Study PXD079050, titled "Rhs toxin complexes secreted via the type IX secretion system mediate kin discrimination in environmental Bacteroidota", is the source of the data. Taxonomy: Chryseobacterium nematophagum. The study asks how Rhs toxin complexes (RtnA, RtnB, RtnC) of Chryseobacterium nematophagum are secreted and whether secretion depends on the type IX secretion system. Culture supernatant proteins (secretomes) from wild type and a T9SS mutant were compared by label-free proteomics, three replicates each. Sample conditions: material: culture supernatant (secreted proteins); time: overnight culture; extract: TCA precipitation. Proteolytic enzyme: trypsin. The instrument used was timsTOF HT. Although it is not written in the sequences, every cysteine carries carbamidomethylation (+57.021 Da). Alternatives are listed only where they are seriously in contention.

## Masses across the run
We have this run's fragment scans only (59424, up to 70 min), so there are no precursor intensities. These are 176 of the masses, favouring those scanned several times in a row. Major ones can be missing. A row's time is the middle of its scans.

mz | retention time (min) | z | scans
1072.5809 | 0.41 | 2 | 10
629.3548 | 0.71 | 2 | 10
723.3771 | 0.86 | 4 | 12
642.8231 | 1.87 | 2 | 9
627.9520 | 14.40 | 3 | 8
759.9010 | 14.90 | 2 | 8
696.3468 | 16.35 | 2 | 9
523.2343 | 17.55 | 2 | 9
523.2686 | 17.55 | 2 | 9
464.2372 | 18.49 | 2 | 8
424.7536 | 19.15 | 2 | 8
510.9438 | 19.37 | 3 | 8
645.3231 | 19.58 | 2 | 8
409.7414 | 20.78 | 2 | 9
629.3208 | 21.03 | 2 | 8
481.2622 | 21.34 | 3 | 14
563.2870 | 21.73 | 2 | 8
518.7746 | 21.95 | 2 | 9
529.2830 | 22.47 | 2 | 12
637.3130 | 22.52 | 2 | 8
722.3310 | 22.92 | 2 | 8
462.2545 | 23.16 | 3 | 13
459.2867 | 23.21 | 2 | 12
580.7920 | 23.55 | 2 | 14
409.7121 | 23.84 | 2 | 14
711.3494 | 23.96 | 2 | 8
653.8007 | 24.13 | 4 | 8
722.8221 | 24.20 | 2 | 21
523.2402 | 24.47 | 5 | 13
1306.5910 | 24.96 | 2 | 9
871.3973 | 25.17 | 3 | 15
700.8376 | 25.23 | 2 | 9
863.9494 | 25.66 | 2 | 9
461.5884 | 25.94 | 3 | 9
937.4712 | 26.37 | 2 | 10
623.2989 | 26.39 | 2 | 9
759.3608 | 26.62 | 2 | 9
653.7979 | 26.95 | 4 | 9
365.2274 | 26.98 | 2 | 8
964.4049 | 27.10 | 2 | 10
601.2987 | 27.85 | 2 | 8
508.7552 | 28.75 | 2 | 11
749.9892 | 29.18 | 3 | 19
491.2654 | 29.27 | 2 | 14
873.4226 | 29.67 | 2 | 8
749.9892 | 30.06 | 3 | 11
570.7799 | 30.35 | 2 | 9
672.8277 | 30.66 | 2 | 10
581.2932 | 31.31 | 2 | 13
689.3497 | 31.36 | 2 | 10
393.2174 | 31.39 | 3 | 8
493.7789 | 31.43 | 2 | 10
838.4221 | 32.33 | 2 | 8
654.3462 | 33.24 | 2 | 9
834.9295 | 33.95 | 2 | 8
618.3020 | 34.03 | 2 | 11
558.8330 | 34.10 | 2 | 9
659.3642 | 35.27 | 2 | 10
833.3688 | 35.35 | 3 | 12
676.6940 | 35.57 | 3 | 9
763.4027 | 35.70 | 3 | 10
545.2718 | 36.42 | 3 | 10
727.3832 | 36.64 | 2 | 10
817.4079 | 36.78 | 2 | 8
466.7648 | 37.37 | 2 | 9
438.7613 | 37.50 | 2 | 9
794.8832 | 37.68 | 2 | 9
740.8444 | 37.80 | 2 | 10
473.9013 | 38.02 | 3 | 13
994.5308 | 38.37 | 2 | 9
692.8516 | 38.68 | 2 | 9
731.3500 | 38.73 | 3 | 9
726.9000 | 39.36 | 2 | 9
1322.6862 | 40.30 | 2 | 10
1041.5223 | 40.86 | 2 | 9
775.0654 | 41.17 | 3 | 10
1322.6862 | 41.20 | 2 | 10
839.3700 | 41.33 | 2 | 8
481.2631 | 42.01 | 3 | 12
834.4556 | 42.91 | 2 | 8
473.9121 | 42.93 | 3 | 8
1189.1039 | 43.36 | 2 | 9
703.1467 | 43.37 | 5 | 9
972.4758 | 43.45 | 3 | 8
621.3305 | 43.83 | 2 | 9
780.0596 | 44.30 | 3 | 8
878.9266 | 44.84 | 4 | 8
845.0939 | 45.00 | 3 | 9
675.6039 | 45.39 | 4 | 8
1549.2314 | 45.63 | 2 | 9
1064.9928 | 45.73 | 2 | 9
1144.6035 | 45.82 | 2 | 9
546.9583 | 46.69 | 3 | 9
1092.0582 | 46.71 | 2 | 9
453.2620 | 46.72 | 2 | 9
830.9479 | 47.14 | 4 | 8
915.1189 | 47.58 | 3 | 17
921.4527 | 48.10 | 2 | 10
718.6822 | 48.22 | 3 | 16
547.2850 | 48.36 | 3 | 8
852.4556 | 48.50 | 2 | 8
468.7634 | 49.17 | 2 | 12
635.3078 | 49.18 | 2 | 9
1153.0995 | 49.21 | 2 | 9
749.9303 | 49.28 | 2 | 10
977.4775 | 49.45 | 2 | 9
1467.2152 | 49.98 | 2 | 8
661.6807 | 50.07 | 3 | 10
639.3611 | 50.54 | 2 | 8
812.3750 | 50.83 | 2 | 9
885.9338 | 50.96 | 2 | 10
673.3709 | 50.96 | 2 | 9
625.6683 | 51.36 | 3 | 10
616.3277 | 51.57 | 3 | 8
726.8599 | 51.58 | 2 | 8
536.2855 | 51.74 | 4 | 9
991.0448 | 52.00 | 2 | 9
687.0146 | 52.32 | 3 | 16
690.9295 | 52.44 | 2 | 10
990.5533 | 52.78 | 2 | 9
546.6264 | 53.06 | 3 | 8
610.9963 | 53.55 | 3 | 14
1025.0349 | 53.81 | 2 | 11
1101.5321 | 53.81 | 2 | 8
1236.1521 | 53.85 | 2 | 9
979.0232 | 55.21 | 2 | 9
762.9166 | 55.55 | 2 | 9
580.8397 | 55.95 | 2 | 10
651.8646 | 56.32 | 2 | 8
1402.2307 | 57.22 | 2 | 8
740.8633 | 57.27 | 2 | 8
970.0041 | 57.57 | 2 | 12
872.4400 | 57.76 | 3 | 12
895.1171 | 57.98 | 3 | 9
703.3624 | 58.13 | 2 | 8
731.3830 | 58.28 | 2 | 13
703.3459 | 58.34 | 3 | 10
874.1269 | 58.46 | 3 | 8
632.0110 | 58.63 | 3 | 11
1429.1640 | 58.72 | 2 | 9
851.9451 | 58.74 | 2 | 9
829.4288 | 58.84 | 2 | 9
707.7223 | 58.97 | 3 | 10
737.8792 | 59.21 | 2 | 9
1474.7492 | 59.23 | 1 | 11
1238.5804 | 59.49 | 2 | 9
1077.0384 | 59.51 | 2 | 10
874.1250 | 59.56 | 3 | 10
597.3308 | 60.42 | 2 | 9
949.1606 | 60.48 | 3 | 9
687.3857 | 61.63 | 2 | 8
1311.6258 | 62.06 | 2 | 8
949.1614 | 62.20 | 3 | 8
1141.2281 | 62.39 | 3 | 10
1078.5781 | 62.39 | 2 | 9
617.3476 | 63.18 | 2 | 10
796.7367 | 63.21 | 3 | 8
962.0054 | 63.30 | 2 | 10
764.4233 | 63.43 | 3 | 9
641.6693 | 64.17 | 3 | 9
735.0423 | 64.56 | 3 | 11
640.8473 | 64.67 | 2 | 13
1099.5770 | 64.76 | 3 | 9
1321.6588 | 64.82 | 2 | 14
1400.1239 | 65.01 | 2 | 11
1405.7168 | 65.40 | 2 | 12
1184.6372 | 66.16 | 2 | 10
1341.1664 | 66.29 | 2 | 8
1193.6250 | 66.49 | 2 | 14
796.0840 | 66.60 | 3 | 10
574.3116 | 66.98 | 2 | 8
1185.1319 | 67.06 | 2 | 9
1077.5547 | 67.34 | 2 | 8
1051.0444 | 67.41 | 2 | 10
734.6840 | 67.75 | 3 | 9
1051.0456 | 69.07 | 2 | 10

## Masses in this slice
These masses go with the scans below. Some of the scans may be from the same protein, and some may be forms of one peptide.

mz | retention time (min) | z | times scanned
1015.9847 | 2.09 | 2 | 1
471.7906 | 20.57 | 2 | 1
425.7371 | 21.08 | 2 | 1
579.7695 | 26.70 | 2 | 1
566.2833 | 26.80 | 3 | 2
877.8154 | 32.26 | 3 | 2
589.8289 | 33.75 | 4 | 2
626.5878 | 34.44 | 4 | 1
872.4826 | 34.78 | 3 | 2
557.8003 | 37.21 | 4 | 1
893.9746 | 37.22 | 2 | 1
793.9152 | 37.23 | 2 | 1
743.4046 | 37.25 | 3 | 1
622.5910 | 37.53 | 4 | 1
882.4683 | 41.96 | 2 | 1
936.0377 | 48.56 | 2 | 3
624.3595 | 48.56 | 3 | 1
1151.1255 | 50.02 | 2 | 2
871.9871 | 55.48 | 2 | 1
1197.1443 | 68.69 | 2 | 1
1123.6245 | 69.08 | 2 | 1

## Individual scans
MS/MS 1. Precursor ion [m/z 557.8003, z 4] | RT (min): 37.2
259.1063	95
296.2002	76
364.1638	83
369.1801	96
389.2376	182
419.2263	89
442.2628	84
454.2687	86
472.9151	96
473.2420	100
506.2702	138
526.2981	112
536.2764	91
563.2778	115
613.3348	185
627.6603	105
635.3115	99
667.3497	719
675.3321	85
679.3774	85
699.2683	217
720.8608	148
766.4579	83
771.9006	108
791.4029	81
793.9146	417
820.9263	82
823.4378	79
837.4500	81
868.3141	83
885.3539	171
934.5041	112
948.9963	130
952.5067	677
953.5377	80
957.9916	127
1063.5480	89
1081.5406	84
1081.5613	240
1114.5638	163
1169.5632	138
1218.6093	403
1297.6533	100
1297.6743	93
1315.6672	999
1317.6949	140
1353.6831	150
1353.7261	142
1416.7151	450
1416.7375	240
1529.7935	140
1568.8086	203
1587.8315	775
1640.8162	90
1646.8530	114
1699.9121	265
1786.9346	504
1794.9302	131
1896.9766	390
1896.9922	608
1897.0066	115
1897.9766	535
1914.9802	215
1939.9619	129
First choice: ITVQSIGLTPHEPLESHIEK
Probability correct: 0.99
Labelled peaks: 389.2376 is y3 | 526.2981 is y4 | 613.3348 is y5 | 952.5067 is y8 | 1081.5613 is y9 | 1218.6093 is y10 | 1315.6672 is y11 | 1416.7151 is y12 | 472.9151 is y12^3 | 1529.7935 is y13 | 793.9146 is y14^2 | 1699.9121 is y15 | 1786.9346 is y16 | 1914.9802 is y17 | 957.9916 is y17^2 | 442.2628 is b4 | 837.4500 is y7-H2O | 419.2263 is y7-H2O^2 | 934.5041 is y8-H2O | 1063.5480 is y9-H2O | 1297.6533 is y11-H2O | 1568.8086 is y14-H2O | 1896.9766 is y17-H2O | 1897.9766 is y17-NH3 | 948.9963 is y17-H2O^2 | 296.2002 is b3-H2O | 364.1638 is int PHE

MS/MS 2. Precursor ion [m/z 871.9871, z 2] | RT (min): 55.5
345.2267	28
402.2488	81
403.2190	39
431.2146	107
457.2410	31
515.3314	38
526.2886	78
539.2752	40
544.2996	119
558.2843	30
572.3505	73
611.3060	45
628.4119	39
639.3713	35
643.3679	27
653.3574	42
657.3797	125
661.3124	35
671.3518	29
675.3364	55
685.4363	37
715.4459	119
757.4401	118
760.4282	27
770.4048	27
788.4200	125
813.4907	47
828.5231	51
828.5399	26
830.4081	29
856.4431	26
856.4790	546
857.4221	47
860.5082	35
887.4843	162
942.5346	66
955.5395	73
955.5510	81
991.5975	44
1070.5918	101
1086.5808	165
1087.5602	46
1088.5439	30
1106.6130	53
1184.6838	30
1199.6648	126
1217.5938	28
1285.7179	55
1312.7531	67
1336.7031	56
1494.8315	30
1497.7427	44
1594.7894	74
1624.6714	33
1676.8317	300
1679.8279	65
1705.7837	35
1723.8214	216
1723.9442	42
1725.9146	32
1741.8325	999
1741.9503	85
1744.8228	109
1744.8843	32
First choice: TSEIILMVPGEDIVVK
Probability correct: 0.90
Labelled peaks: 856.4790 is y8 | 955.5510 is y9 | 1086.5808 is y10 | 1199.6648 is y11 | 1312.7531 is y12 | 431.2146 is b4 | 544.2996 is b5 | 657.3797 is b6 | 788.4200 is b7 | 887.4843 is b8 | 526.2886 is b5-H2O | 639.3713 is b6-H2O | 770.4048 is b7-H2O | 403.2190 is a4 | 760.4282 is a7 | 611.3060 is int PGEDIV
Apparently also in the isolation window: TQNLTIQEQLNIGIR (2+), giving 345.2267 is y3 | 457.2410 is b4 | 558.2843 is b5 | 572.3505 is y5 | 685.4363 is y6 | 813.4907 is y7 | 942.5346 is y8 | 1070.5918 is y9

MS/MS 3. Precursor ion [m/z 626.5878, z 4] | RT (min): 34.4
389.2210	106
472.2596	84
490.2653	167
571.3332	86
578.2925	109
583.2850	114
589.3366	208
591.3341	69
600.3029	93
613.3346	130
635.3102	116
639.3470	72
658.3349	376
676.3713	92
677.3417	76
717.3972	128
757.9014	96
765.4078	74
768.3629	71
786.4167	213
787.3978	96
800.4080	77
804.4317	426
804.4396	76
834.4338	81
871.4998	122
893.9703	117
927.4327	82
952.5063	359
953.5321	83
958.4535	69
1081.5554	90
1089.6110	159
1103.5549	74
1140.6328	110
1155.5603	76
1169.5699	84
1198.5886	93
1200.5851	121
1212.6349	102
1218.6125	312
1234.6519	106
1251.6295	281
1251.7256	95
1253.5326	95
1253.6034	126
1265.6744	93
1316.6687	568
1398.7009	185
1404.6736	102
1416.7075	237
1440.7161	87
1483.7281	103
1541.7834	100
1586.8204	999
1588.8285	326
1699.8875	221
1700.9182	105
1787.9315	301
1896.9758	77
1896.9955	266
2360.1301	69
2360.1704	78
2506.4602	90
Relative to scan 1, the neutral mass is about 275.15 Da heavier. Shared peaks include scan 1's y5, y8, y9, y10, y12 and y15. Shifted by that mass: scan 1's b4 to 717.3972 (b6 here).
First choice: M(+15.99)KITVQSIGLTPHEPLESHIEK
Probability correct: 0.99
Labelled peaks: 613.3346 is y5 | 952.5063 is y8 | 1081.5554 is y9 | 1218.6125 is y10 | 658.3349 is y11^2 | 1416.7075 is y12 | 765.4078 is y13^2 | 1586.8204 is y14 | 1699.8875 is y15 | 893.9703 is y16^2 | 389.2210 is b3 | 490.2653 is b4 | 589.3366 is b5 | 717.3972 is b6 | 804.4317 is b7 | 786.4167 is b21^3 | 1200.5851 is y10-H2O | 1398.7009 is y12-H2O | 1896.9758 is y17-H2O | 472.2596 is b4-H2O | 571.3332 is b5-H2O | 787.3978 is b7-NH3

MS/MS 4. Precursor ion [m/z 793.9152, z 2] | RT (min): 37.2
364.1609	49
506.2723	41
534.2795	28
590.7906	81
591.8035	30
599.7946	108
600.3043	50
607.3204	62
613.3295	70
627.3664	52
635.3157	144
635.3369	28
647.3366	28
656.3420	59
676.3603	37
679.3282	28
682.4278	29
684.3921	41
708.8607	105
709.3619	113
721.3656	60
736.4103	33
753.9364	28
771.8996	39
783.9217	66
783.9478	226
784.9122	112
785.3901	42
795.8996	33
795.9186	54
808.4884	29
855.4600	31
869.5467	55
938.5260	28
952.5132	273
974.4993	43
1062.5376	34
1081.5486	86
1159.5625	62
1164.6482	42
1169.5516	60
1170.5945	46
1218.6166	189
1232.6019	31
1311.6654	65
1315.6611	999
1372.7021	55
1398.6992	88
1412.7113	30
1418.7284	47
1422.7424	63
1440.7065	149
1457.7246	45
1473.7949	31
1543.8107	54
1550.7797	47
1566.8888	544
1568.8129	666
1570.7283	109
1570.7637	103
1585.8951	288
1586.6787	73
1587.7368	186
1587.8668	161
Against scan 1, the neutral mass is about 641.36 Da lighter. The peaks in common include that scan's y5, y8, y9, y10 and y11.
First choice: GLTPHEPLESHIEK
Probability correct: 0.99
Labelled peaks: 613.3295 is y5 | 855.4600 is y7 | 952.5132 is y8 | 1081.5486 is y9 | 1218.6166 is y10 | 1315.6611 is y11 | 708.8607 is y12^2 | 506.2723 is b5 | 635.3157 is b6 | 974.4993 is b9 | 599.7946 is b11^2 | 1311.6654 is b12 | 656.3420 is b12^2 | 1440.7065 is b13 | 1398.6992 is y12-H2O | 590.7906 is b11-H2O^2 | 647.3366 is b12-H2O^2 | 607.3204 is a6 | 1412.7113 is a13 | 784.9122 is p-H2O^2 | 785.3901 is p-NH3^2 | 364.1609 is int PHE | 709.3619 is y12^2 iso1

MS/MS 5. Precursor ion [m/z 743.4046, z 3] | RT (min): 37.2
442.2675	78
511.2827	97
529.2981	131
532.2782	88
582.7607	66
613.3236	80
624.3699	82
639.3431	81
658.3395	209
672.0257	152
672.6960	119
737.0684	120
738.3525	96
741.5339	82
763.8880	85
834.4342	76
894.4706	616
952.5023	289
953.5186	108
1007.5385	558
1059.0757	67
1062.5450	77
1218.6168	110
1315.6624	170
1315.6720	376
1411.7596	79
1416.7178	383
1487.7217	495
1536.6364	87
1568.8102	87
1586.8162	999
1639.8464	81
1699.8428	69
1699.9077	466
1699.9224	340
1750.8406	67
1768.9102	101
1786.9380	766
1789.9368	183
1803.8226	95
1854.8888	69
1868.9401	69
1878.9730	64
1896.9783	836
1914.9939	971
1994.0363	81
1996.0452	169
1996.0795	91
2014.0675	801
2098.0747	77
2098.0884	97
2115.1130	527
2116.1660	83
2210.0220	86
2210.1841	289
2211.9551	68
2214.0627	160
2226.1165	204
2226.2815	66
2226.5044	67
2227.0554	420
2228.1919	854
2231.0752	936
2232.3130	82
Same neutral mass as scan 1, at another charge and at about the same time. Recurring here: that scan's y5, y8, y10, y11, y12, y15, y16 and y17.
First choice: ITVQSIGLTPHEPLESHIEK
Probability correct: 0.99
Labelled peaks: 613.3236 is y5 | 952.5023 is y8 | 1218.6168 is y10 | 1315.6624 is y11 | 658.3395 is y11^2 | 1416.7178 is y12 | 1586.8162 is y14 | 1699.9077 is y15 | 1786.9380 is y16 | 1914.9939 is y17 | 2014.0675 is y18 | 1007.5385 is y18^2 | 672.0257 is y18^3 | 2115.1130 is y19 | 442.2675 is b4 | 529.2981 is b5 | 532.2782 is y9-H2O^2 | 1568.8102 is y14-H2O | 1768.9102 is y16-H2O | 1896.9783 is y17-H2O | 1996.0452 is y18-H2O | 2098.0747 is y19-NH3 | 511.2827 is b5-H2O | 624.3699 is b6-H2O | 2228.1919 is p

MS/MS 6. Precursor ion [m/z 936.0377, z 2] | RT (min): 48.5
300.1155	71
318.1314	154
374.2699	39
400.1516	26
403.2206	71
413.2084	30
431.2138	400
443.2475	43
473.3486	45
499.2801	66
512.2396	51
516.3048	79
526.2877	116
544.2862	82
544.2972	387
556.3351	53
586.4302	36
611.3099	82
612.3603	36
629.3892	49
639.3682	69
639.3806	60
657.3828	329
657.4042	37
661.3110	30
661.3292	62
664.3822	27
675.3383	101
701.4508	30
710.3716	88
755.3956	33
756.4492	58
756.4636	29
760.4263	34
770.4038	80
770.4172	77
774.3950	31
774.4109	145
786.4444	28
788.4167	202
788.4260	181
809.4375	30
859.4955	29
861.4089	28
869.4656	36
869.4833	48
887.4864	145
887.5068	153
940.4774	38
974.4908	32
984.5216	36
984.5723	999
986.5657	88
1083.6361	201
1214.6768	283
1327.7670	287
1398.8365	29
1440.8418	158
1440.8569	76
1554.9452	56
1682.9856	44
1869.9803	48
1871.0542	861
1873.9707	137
Relative to scan 2, this peptide measures about 128.10 Da heavier. Shared peaks include scan 2's b4, b5, b6, b7 and b8. Moved by the same mass: scan 2's y8 to 984.5723 (y9 here), y9 to 1083.6361 (y10 here), y10 to 1214.6768 (y11 here), y11 to 1327.7670 (y12 here), y12 to 1440.8569 (y13 here).
First choice: TSEIILMVPGEDIVVKK
Probability correct: 0.99
Labelled peaks: 374.2699 is y3 | 473.3486 is y4 | 586.4302 is y5 | 701.4508 is y6 | 887.5068 is y8 | 984.5723 is y9 | 1083.6361 is y10 | 1214.6768 is y11 | 1327.7670 is y12 | 664.3822 is y12^2 | 1440.8569 is y13 | 1682.9856 is y15 | 318.1314 is b3 | 431.2138 is b4 | 544.2972 is b5 | 657.3828 is b6 | 788.4260 is b7 | 887.4864 is b8 | 300.1155 is b3-H2O | 413.2084 is b4-H2O | 526.2877 is b5-H2O | 639.3682 is b6-H2O | 770.4172 is b7-H2O | 869.4833 is b8-H2O | 403.2206 is a4 | 516.3048 is a5 | 629.3892 is a6 | 760.4263 is a7 | 859.4955 is a8 | 1871.0542 is p | 443.2475 is int SEII

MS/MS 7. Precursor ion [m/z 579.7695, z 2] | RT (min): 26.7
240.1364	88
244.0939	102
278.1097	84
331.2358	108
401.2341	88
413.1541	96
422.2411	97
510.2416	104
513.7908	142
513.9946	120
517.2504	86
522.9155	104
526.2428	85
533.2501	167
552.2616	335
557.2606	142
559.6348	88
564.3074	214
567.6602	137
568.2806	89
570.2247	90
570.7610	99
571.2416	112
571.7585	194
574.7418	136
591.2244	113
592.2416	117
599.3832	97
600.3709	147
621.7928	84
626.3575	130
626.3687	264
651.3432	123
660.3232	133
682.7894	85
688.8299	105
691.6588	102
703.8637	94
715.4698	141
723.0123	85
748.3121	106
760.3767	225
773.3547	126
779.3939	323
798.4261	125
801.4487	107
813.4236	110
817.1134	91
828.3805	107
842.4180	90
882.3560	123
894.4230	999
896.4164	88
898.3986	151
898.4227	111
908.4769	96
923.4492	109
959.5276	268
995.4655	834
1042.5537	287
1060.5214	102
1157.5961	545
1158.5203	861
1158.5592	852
First choice: unknown

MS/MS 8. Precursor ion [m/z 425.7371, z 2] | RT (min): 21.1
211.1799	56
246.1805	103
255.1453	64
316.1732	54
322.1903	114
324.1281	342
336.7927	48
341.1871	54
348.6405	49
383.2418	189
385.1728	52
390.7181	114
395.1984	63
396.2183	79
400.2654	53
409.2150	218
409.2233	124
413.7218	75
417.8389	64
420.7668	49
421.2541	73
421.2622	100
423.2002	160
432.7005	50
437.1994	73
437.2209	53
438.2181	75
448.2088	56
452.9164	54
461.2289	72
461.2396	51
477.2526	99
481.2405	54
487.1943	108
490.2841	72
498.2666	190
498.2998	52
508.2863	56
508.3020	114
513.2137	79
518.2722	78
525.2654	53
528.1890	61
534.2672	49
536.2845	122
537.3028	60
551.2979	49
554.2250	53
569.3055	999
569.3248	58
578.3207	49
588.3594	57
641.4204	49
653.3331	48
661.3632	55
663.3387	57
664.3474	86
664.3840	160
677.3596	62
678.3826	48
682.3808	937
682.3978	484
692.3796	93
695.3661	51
First choice: no confident match

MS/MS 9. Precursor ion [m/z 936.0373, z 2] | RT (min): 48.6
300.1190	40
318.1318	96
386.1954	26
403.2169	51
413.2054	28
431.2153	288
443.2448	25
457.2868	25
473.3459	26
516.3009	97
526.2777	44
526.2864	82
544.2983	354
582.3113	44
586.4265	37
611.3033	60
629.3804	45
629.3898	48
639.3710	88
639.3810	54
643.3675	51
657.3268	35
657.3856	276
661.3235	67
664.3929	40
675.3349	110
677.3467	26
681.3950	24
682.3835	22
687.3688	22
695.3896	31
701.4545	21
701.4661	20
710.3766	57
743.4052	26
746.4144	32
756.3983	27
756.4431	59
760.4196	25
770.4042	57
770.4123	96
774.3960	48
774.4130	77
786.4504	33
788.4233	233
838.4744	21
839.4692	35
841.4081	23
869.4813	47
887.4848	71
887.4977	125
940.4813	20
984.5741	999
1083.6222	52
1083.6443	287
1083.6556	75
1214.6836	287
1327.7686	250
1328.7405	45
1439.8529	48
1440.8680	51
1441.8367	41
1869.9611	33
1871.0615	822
Same precursor as scan 6 and at about the same time. The peaks in common include scan 6's y4, y5, y6, y9, y10, y11, y12 and y12^2.
First choice: TSEIILMVPGEDIVVKK
Probability correct: 0.99
Labelled peaks: 473.3459 is y4 | 586.4265 is y5 | 701.4545 is y6 | 984.5741 is y9 | 1083.6443 is y10 | 1214.6836 is y11 | 1327.7686 is y12 | 664.3929 is y12^2 | 318.1318 is b3 | 431.2153 is b4 | 544.2983 is b5 | 657.3856 is b6 | 788.4233 is b7 | 887.4848 is b8 | 300.1190 is b3-H2O | 413.2054 is b4-H2O | 526.2864 is b5-H2O | 639.3710 is b6-H2O | 770.4123 is b7-H2O | 869.4813 is b8-H2O | 403.2169 is a4 | 516.3009 is a5 | 629.3898 is a6 | 1871.0615 is p | 457.2868 is int ILMV | 611.3033 is int PGEDIV

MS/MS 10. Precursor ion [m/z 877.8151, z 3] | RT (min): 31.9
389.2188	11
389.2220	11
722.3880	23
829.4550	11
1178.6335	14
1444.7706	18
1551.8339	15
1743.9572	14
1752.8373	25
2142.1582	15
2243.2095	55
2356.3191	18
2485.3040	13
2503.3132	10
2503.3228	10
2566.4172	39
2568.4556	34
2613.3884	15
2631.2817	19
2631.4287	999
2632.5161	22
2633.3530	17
Relative to scan 3, this peptide measures about 128.10 Da heavier. The peaks in common include scan 3's b3. Shifted by that mass, divided by the ion's charge: scan 3's y11^2 to 722.3880 (y12^2 here), y13^2 to 829.4550 (y14^2 here).
First choice: M(+15.99)KITVQSIGLTPHEPLESHIEKK
Probability correct: 0.90
Labelled peaks: 722.3880 is y12^2 | 829.4550 is y14^2 | 2142.1582 is y19 | 2243.2095 is y20 | 2356.3191 is y21 | 1178.6335 is y21^2 | 389.2220 is b3 | 1551.8339 is b14 | 2485.3040 is b22 | 1743.9572 is b16-H2O | 2631.4287 is p

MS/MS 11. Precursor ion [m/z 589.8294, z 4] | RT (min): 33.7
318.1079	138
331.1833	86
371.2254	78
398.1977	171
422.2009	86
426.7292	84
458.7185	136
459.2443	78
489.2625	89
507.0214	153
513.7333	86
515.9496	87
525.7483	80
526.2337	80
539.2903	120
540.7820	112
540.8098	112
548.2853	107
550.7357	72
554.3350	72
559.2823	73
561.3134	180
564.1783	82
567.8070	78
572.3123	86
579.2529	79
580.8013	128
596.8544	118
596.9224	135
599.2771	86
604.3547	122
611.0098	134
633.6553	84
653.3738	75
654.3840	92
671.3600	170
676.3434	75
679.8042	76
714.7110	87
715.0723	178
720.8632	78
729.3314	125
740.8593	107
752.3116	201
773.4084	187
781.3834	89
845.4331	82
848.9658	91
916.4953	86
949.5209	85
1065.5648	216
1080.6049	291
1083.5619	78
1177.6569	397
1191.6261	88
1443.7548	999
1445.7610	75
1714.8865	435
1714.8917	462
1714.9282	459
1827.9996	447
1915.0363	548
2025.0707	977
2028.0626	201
Relative to scan 5, the neutral mass is about 128.10 Da heavier. Moved by the same mass: scan 5's y8 to 1080.6049 (y9 here), y11 to 1443.7548 (y12 here), y14 to 1714.9282 (y15 here), y15 to 1827.9996 (y16 here), y16 to 1915.0363 (y17 here).
First choice: ITVQSIGLTPHEPLESHIEKK
Probability correct: 0.90
Labelled peaks: 654.3840 is y5 | 1080.6049 is y9 | 540.8098 is y9^2 | 1443.7548 is y12 | 1714.9282 is y15 | 572.3123 is y15^3 | 1827.9996 is y16 | 1915.0363 is y17 | 714.7110 is y19^3 | 426.7292 is y7-H2O^2 | 1191.6261 is y10-H2O | 848.9658 is y15-H2O^2 | 949.5209 is y17-NH3^2 | 2025.0707 is y18-H2O

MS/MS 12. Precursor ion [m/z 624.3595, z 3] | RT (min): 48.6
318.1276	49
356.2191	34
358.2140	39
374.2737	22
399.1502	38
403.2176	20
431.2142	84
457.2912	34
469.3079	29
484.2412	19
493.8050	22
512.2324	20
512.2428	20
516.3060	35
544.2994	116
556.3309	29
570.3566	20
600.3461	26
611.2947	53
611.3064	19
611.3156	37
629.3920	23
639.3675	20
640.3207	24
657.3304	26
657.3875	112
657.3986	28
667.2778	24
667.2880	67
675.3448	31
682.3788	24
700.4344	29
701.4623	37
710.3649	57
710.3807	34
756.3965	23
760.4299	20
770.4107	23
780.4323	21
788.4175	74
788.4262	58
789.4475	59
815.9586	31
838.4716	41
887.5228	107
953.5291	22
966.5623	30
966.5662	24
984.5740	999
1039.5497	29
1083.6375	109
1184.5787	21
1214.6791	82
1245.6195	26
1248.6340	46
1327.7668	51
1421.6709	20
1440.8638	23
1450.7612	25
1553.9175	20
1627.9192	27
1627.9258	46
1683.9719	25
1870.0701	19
The same neutral mass as scan 9, at another charge and at about the same time. Recurring here: that scan's b5, b6, b7, y6, y9, y10, y11 and y12.
First choice: TSEIILMVPGEDIVVKK
Probability correct: 0.99
Labelled peaks: 374.2737 is y3 | 701.4623 is y6 | 887.5228 is y8 | 984.5740 is y9 | 1083.6375 is y10 | 1214.6791 is y11 | 1327.7668 is y12 | 1440.8638 is y13 | 1553.9175 is y14 | 318.1276 is b3 | 431.2142 is b4 | 544.2994 is b5 | 657.3875 is b6 | 788.4262 is b7 | 966.5623 is y9-H2O | 639.3675 is b6-H2O | 770.4107 is b7-H2O | 403.2176 is a4 | 516.3060 is a5 | 629.3920 is a6 | 760.4299 is a7 | 356.2191 is int EII | 358.2140 is int ILM | 399.1502 is int PGED | 512.2324 is int PGEDI | 611.3064 is int PGEDIV

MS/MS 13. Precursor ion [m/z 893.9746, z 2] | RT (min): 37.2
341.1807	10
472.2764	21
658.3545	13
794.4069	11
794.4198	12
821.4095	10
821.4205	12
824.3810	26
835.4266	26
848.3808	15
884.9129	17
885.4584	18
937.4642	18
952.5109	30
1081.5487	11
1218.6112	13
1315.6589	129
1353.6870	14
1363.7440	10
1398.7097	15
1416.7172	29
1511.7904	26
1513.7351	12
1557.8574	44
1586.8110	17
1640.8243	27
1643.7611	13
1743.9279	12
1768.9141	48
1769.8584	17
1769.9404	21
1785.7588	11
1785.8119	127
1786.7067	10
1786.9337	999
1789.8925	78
Relative to scan 4, the neutral mass is about 200.12 Da heavier. Shared peaks include scan 4's y8, y9, y10 and y11. Shifted by that mass: that scan's b6 to 835.4266 (b8 here), b12 to 1511.7904 (b14 here), b13 to 1640.8243 (b15 here).
First choice: SIGLTPHEPLESHIEK
Probability correct: 0.99
Labelled peaks: 952.5109 is y8 | 1081.5487 is y9 | 1218.6112 is y10 | 1315.6589 is y11 | 1416.7172 is y12 | 1586.8110 is y14 | 472.2764 is b5 | 835.4266 is b8 | 1398.7097 is b13 | 1511.7904 is b14 | 1640.8243 is b15 | 885.4584 is p-NH3^2 | 1786.9337 is p

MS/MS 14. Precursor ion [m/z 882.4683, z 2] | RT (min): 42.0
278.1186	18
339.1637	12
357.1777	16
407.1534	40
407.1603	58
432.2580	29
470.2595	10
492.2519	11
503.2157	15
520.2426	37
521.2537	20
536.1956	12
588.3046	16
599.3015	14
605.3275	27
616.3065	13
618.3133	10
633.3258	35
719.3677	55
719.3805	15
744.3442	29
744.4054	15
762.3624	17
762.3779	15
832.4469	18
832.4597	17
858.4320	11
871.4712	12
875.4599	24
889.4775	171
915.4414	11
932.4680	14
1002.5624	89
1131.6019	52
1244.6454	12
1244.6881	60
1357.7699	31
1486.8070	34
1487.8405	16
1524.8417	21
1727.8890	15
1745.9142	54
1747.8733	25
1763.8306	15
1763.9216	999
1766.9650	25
First choice: YNELLELGITADREK
Probability correct: 0.99
Labelled peaks: 432.2580 is y3 | 618.3133 is y5 | 719.3677 is y6 | 832.4469 is y7 | 889.4775 is y8 | 1002.5624 is y9 | 1131.6019 is y10 | 1244.6881 is y11 | 1357.7699 is y12 | 1486.8070 is y13 | 278.1186 is b2 | 407.1534 is b3 | 520.2426 is b4 | 633.3258 is b5 | 762.3624 is b6 | 875.4599 is b7 | 932.4680 is b8 | 871.4712 is y8-H2O | 503.2157 is b4-NH3 | 616.3065 is b5-NH3 | 744.3442 is b6-H2O | 858.4320 is b7-NH3 | 915.4414 is b8-NH3 | 605.3275 is a5 | 1763.9216 is p | 339.1637 is int NEL-H2O | 357.1777 is int NEL | 470.2595 is int NELL

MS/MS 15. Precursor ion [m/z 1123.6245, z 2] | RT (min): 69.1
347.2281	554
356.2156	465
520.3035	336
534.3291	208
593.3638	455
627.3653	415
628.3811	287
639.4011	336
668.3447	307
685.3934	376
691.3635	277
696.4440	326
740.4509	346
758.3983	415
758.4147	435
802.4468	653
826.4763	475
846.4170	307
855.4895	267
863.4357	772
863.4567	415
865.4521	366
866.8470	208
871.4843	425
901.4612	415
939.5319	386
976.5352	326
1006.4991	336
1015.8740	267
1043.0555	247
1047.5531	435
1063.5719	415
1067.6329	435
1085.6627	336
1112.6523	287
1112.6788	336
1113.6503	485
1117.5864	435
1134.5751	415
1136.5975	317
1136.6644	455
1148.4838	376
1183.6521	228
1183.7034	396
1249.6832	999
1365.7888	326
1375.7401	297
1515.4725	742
First choice: LTVEIALMQLASLTANTELSK
Probability correct: 0.90
Labelled peaks: 347.2281 is y3 | 691.3635 is y6 | 863.4567 is y8 | 976.5352 is y9 | 1063.5719 is y10 | 1375.7401 is y13 | 627.3653 is b6 | 740.4509 is b7 | 871.4843 is b8 | 1112.6523 is b10 | 1183.6521 is b11 | 846.4170 is y8-NH3 | 1117.5864 is y11-NH3 | 1365.7888 is b13-H2O

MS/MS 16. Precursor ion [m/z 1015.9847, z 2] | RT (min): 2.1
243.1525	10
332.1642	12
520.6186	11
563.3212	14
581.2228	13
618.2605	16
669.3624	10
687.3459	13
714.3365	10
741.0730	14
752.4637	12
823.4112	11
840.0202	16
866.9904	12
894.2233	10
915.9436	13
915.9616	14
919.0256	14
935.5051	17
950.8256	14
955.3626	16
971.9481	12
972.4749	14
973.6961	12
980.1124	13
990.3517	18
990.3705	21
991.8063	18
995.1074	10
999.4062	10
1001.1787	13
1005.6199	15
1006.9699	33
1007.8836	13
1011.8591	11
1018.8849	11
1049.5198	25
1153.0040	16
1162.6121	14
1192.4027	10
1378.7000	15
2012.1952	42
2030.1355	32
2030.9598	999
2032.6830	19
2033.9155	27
First choice: TTSSFEESLDLCVDTAKK
Probability correct: 0.60
Labelled peaks: 1049.5198 is y9 | 1162.6121 is y10 | 1378.7000 is y12 | 1006.9699 is p-H2O^2 | 2030.9598 is p

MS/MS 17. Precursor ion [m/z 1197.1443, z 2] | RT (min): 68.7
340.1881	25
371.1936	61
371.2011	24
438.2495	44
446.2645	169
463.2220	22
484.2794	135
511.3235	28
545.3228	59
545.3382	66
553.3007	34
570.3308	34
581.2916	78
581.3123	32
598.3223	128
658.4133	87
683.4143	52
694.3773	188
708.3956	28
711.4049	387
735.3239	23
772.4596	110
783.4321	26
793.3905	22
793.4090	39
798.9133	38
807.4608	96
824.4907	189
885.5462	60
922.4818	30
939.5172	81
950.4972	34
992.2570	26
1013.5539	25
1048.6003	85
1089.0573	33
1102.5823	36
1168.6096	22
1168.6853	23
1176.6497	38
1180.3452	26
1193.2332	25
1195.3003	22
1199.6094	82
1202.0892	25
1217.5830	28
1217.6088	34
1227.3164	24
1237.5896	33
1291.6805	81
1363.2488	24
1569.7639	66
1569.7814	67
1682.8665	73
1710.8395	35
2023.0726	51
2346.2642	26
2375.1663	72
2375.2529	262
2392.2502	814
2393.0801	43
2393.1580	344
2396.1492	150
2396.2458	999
First choice: AAEVLNILDYDQYLNIVDLAK
Probability correct: 0.99
Labelled peaks: 446.2645 is y4 | 658.4133 is y6 | 772.4596 is y7 | 885.5462 is y8 | 1048.6003 is y9 | 1291.6805 is y11 | 1569.7814 is y13 | 1682.8665 is y14 | 2023.0726 is y17 | 371.1936 is b4 | 484.2794 is b5 | 598.3223 is b6 | 711.4049 is b7 | 824.4907 is b8 | 939.5172 is b9 | 1102.5823 is b10 | 1217.6088 is b11 | 581.2916 is b6-NH3 | 694.3773 is b7-NH3 | 807.4608 is b8-NH3 | 922.4818 is b9-NH3 | 1199.6094 is b11-H2O | 683.4143 is a7

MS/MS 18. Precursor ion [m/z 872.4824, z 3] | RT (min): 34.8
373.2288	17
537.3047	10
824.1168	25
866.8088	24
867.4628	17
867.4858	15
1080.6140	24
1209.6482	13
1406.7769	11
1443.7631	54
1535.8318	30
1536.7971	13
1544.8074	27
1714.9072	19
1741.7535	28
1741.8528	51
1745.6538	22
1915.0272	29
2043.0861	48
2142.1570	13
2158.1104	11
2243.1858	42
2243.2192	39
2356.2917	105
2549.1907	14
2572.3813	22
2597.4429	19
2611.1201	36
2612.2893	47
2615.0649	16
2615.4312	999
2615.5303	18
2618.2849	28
Compared with scan 10, this peptide measures about 16.00 Da lighter. Shared peaks include that scan's y19, y20 and y21. Moved by the same mass: scan 10's b3 to 373.2288, b14 to 1535.8318.
First choice: MKITVQSIGLTPHEPLESHIEKK
Probability correct: 0.90
Labelled peaks: 1080.6140 is y9 | 1209.6482 is y10 | 1443.7631 is y12 | 1544.8074 is y13 | 1714.9072 is y15 | 1915.0272 is y17 | 2043.0861 is y18 | 2142.1570 is y19 | 2243.2192 is y20 | 2356.2917 is y21 | 373.2288 is b3 | 1406.7769 is b13 | 1535.8318 is b14 | 866.8088 is p-NH3^3 | 2615.4312 is p

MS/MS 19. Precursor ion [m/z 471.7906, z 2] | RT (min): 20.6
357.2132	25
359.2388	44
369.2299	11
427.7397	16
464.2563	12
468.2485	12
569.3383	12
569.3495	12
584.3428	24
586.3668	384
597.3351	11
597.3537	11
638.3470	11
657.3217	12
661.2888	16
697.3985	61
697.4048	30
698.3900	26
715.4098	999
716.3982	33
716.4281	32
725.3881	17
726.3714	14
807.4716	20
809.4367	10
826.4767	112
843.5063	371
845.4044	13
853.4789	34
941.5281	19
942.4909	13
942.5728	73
First choice: VKENLIAR
Probability correct: 0.99
Labelled peaks: 359.2388 is y3 | 586.3668 is y5 | 715.4098 is y6 | 843.5063 is y7 | 357.2132 is b3 | 584.3428 is b5 | 569.3383 is y5-NH3 | 697.3985 is y6-H2O | 698.3900 is y6-NH3 | 826.4767 is y7-NH3 | 942.5728 is p

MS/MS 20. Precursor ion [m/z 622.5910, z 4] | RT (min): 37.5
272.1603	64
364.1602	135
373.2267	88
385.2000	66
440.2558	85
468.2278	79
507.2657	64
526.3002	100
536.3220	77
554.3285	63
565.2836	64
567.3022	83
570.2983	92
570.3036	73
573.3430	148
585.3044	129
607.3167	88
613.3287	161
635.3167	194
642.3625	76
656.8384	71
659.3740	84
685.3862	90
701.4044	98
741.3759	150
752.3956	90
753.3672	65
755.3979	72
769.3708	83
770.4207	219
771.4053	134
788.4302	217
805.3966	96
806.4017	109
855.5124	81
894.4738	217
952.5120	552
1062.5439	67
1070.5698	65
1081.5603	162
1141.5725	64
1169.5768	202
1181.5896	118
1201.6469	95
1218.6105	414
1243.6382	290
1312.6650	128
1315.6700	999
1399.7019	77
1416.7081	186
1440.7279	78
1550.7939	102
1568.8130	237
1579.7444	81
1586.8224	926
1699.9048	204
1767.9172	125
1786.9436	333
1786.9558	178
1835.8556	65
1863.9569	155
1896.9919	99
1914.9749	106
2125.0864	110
Against scan 3, the neutral mass is about 15.99 Da lighter. The peaks in common include that scan's y5, y8, y9, y10, y12, y14 and y15. Shifted by that mass: scan 3's b3 to 373.2267, b5 to 573.3430, b6 to 701.4044, b7 to 788.4302.
First choice: MKITVQSIGLTPHEPLESHIEK
Probability correct: 0.99
Labelled peaks: 526.3002 is y4 | 613.3287 is y5 | 952.5120 is y8 | 1081.5603 is y9 | 1218.6105 is y10 | 1315.6700 is y11 | 1416.7081 is y12 | 1586.8224 is y14 | 1699.9048 is y15 | 567.3022 is y15^3 | 1786.9436 is y16 | 1914.9749 is y17 | 373.2267 is b3 | 573.3430 is b5 | 701.4044 is b6 | 788.4302 is b7 | 536.3220 is b10^2 | 1399.7019 is y12-NH3 | 1568.8130 is y14-H2O | 1896.9919 is y17-H2O | 770.4207 is b7-H2O | 771.4053 is b7-NH3 | 272.1603 is int GLT | 364.1602 is int PHE

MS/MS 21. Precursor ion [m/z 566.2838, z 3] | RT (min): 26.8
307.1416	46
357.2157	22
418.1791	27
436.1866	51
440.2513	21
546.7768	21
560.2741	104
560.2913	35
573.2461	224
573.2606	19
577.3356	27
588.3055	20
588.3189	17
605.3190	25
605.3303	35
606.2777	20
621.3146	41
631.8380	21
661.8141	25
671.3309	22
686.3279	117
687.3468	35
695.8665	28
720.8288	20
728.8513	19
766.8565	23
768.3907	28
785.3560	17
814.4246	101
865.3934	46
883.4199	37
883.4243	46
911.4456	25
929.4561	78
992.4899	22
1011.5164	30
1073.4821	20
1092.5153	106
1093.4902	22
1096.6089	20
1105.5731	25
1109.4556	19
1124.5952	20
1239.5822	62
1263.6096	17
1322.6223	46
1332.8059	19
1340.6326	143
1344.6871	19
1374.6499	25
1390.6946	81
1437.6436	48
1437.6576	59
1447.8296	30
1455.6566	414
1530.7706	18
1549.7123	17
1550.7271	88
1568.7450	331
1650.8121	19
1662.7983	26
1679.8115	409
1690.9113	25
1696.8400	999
First choice: KLDTFYDKIHECK
Probability correct: 0.99
Labelled peaks: 307.1416 is y2 | 436.1866 is y3 | 573.2461 is y4 | 686.3279 is y5 | 814.4246 is y6 | 929.4561 is y7 | 1092.5153 is y8 | 1239.5822 is y9 | 1340.6326 is y10 | 1455.6566 is y11 | 1568.7450 is y12 | 357.2157 is b3 | 605.3303 is b5 | 768.3907 is b6 | 883.4199 is b7 | 1011.5164 is b8 | 1124.5952 is b9 | 1390.6946 is b11 | 1550.7271 is b12 | 418.1791 is y3-H2O | 911.4456 is y7-H2O | 1322.6223 is y10-H2O | 661.8141 is y10-H2O^2 | 1437.6436 is y11-H2O | 440.2513 is b4-H2O | 588.3055 is b5-NH3 | 687.3468 is b11-NH3^2 | 766.8565 is b12-H2O^2 | 577.3356 is a5 | 1096.6089 is a9 | 1696.8400 is p

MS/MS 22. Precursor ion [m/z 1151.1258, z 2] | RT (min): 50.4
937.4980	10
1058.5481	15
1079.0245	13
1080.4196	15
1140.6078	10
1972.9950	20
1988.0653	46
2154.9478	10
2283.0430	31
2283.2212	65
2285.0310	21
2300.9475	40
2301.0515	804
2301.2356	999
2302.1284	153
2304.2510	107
First choice: EIAPLKQADDAIVIDNTFLSK
Probability correct: 0.60
Labelled peaks: 937.4980 is y8 | 1988.0653 is y18 | 2301.2356 is p

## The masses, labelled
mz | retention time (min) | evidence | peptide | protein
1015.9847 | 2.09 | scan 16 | TTSSFEESLDLCVDTAKK (uncertain) | Ribosome-associated translation inhibitor RaiA (A0A3M7L9B3), if the peptide is right
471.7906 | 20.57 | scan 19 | VKENLIAR | cmk
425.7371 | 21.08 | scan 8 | not assigned | -
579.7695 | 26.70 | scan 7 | not assigned | -
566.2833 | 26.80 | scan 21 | KLDTFYDKIHECK | Ribosome-associated translation inhibitor RaiA (A0A3M7L9B3)
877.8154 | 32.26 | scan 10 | M(+15.99)KITVQSIGLTPHEPLESHIEKK | Ribosome-associated translation inhibitor RaiA (A0A3M7L9B3)
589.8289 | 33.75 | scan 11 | ITVQSIGLTPHEPLESHIEKK | Ribosome-associated translation inhibitor RaiA (A0A3M7L9B3)
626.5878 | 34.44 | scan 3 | M(+15.99)KITVQSIGLTPHEPLESHIEK | Ribosome-associated translation inhibitor RaiA (A0A3M7L9B3)
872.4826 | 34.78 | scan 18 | MKITVQSIGLTPHEPLESHIEKK | Ribosome-associated translation inhibitor RaiA (A0A3M7L9B3)
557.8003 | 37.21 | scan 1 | ITVQSIGLTPHEPLESHIEK | Ribosome-associated translation inhibitor RaiA (A0A3M7L9B3)
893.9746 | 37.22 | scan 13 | SIGLTPHEPLESHIEK | Ribosome-associated translation inhibitor RaiA (A0A3M7L9B3)
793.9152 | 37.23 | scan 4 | GLTPHEPLESHIEK | Ribosome-associated translation inhibitor RaiA (A0A3M7L9B3)
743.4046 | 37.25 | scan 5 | ITVQSIGLTPHEPLESHIEK | Ribosome-associated translation inhibitor RaiA (A0A3M7L9B3)
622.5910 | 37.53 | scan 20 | MKITVQSIGLTPHEPLESHIEK | Ribosome-associated translation inhibitor RaiA (A0A3M7L9B3)
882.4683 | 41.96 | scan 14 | YNELLELGITADREK | cmk
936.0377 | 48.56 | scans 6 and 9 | TSEIILMVPGEDIVVKK | Ribosome-associated translation inhibitor RaiA (A0A3M7L9B3)
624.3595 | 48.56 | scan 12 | TSEIILMVPGEDIVVKK | Ribosome-associated translation inhibitor RaiA (A0A3M7L9B3)
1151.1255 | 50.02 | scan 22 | EIAPLKQADDAIVIDNTFLSK (uncertain) | cmk, if the peptide is right
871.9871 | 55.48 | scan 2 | TSEIILMVPGEDIVVK | Ribosome-associated translation inhibitor RaiA (A0A3M7L9B3)
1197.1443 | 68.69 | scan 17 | AAEVLNILDYDQYLNIVDLAK | dnaX
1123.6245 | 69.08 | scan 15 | LTVEIALMQLASLTANTELSK | dnaX

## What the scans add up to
- Scans 1, 2, 3, 4, 5, 6, 9, 10, 11, 12, 13, 18, 20 and 21: 9 peptides of Ribosome-associated translation inhibitor RaiA (D1631_17150, A0A3M7L9B3). These scans cover residues 1-23, 26-38 and 53-69 of its 96 residues. Scan 16 may belong here too.
- Scans 14 and 19: 2 peptides of Cytidylate kinase (cmk, A0A3M7LD92). These scans cover residues 160-182 of its 224 residues. Scan 22 may belong here too.
- Scans 15 and 17: 2 peptides of DNA polymerase III subunit gamma/tau (dnaX, A0A3M7LED8). These scans cover residues 226-246 and 337-357 of its 361 residues.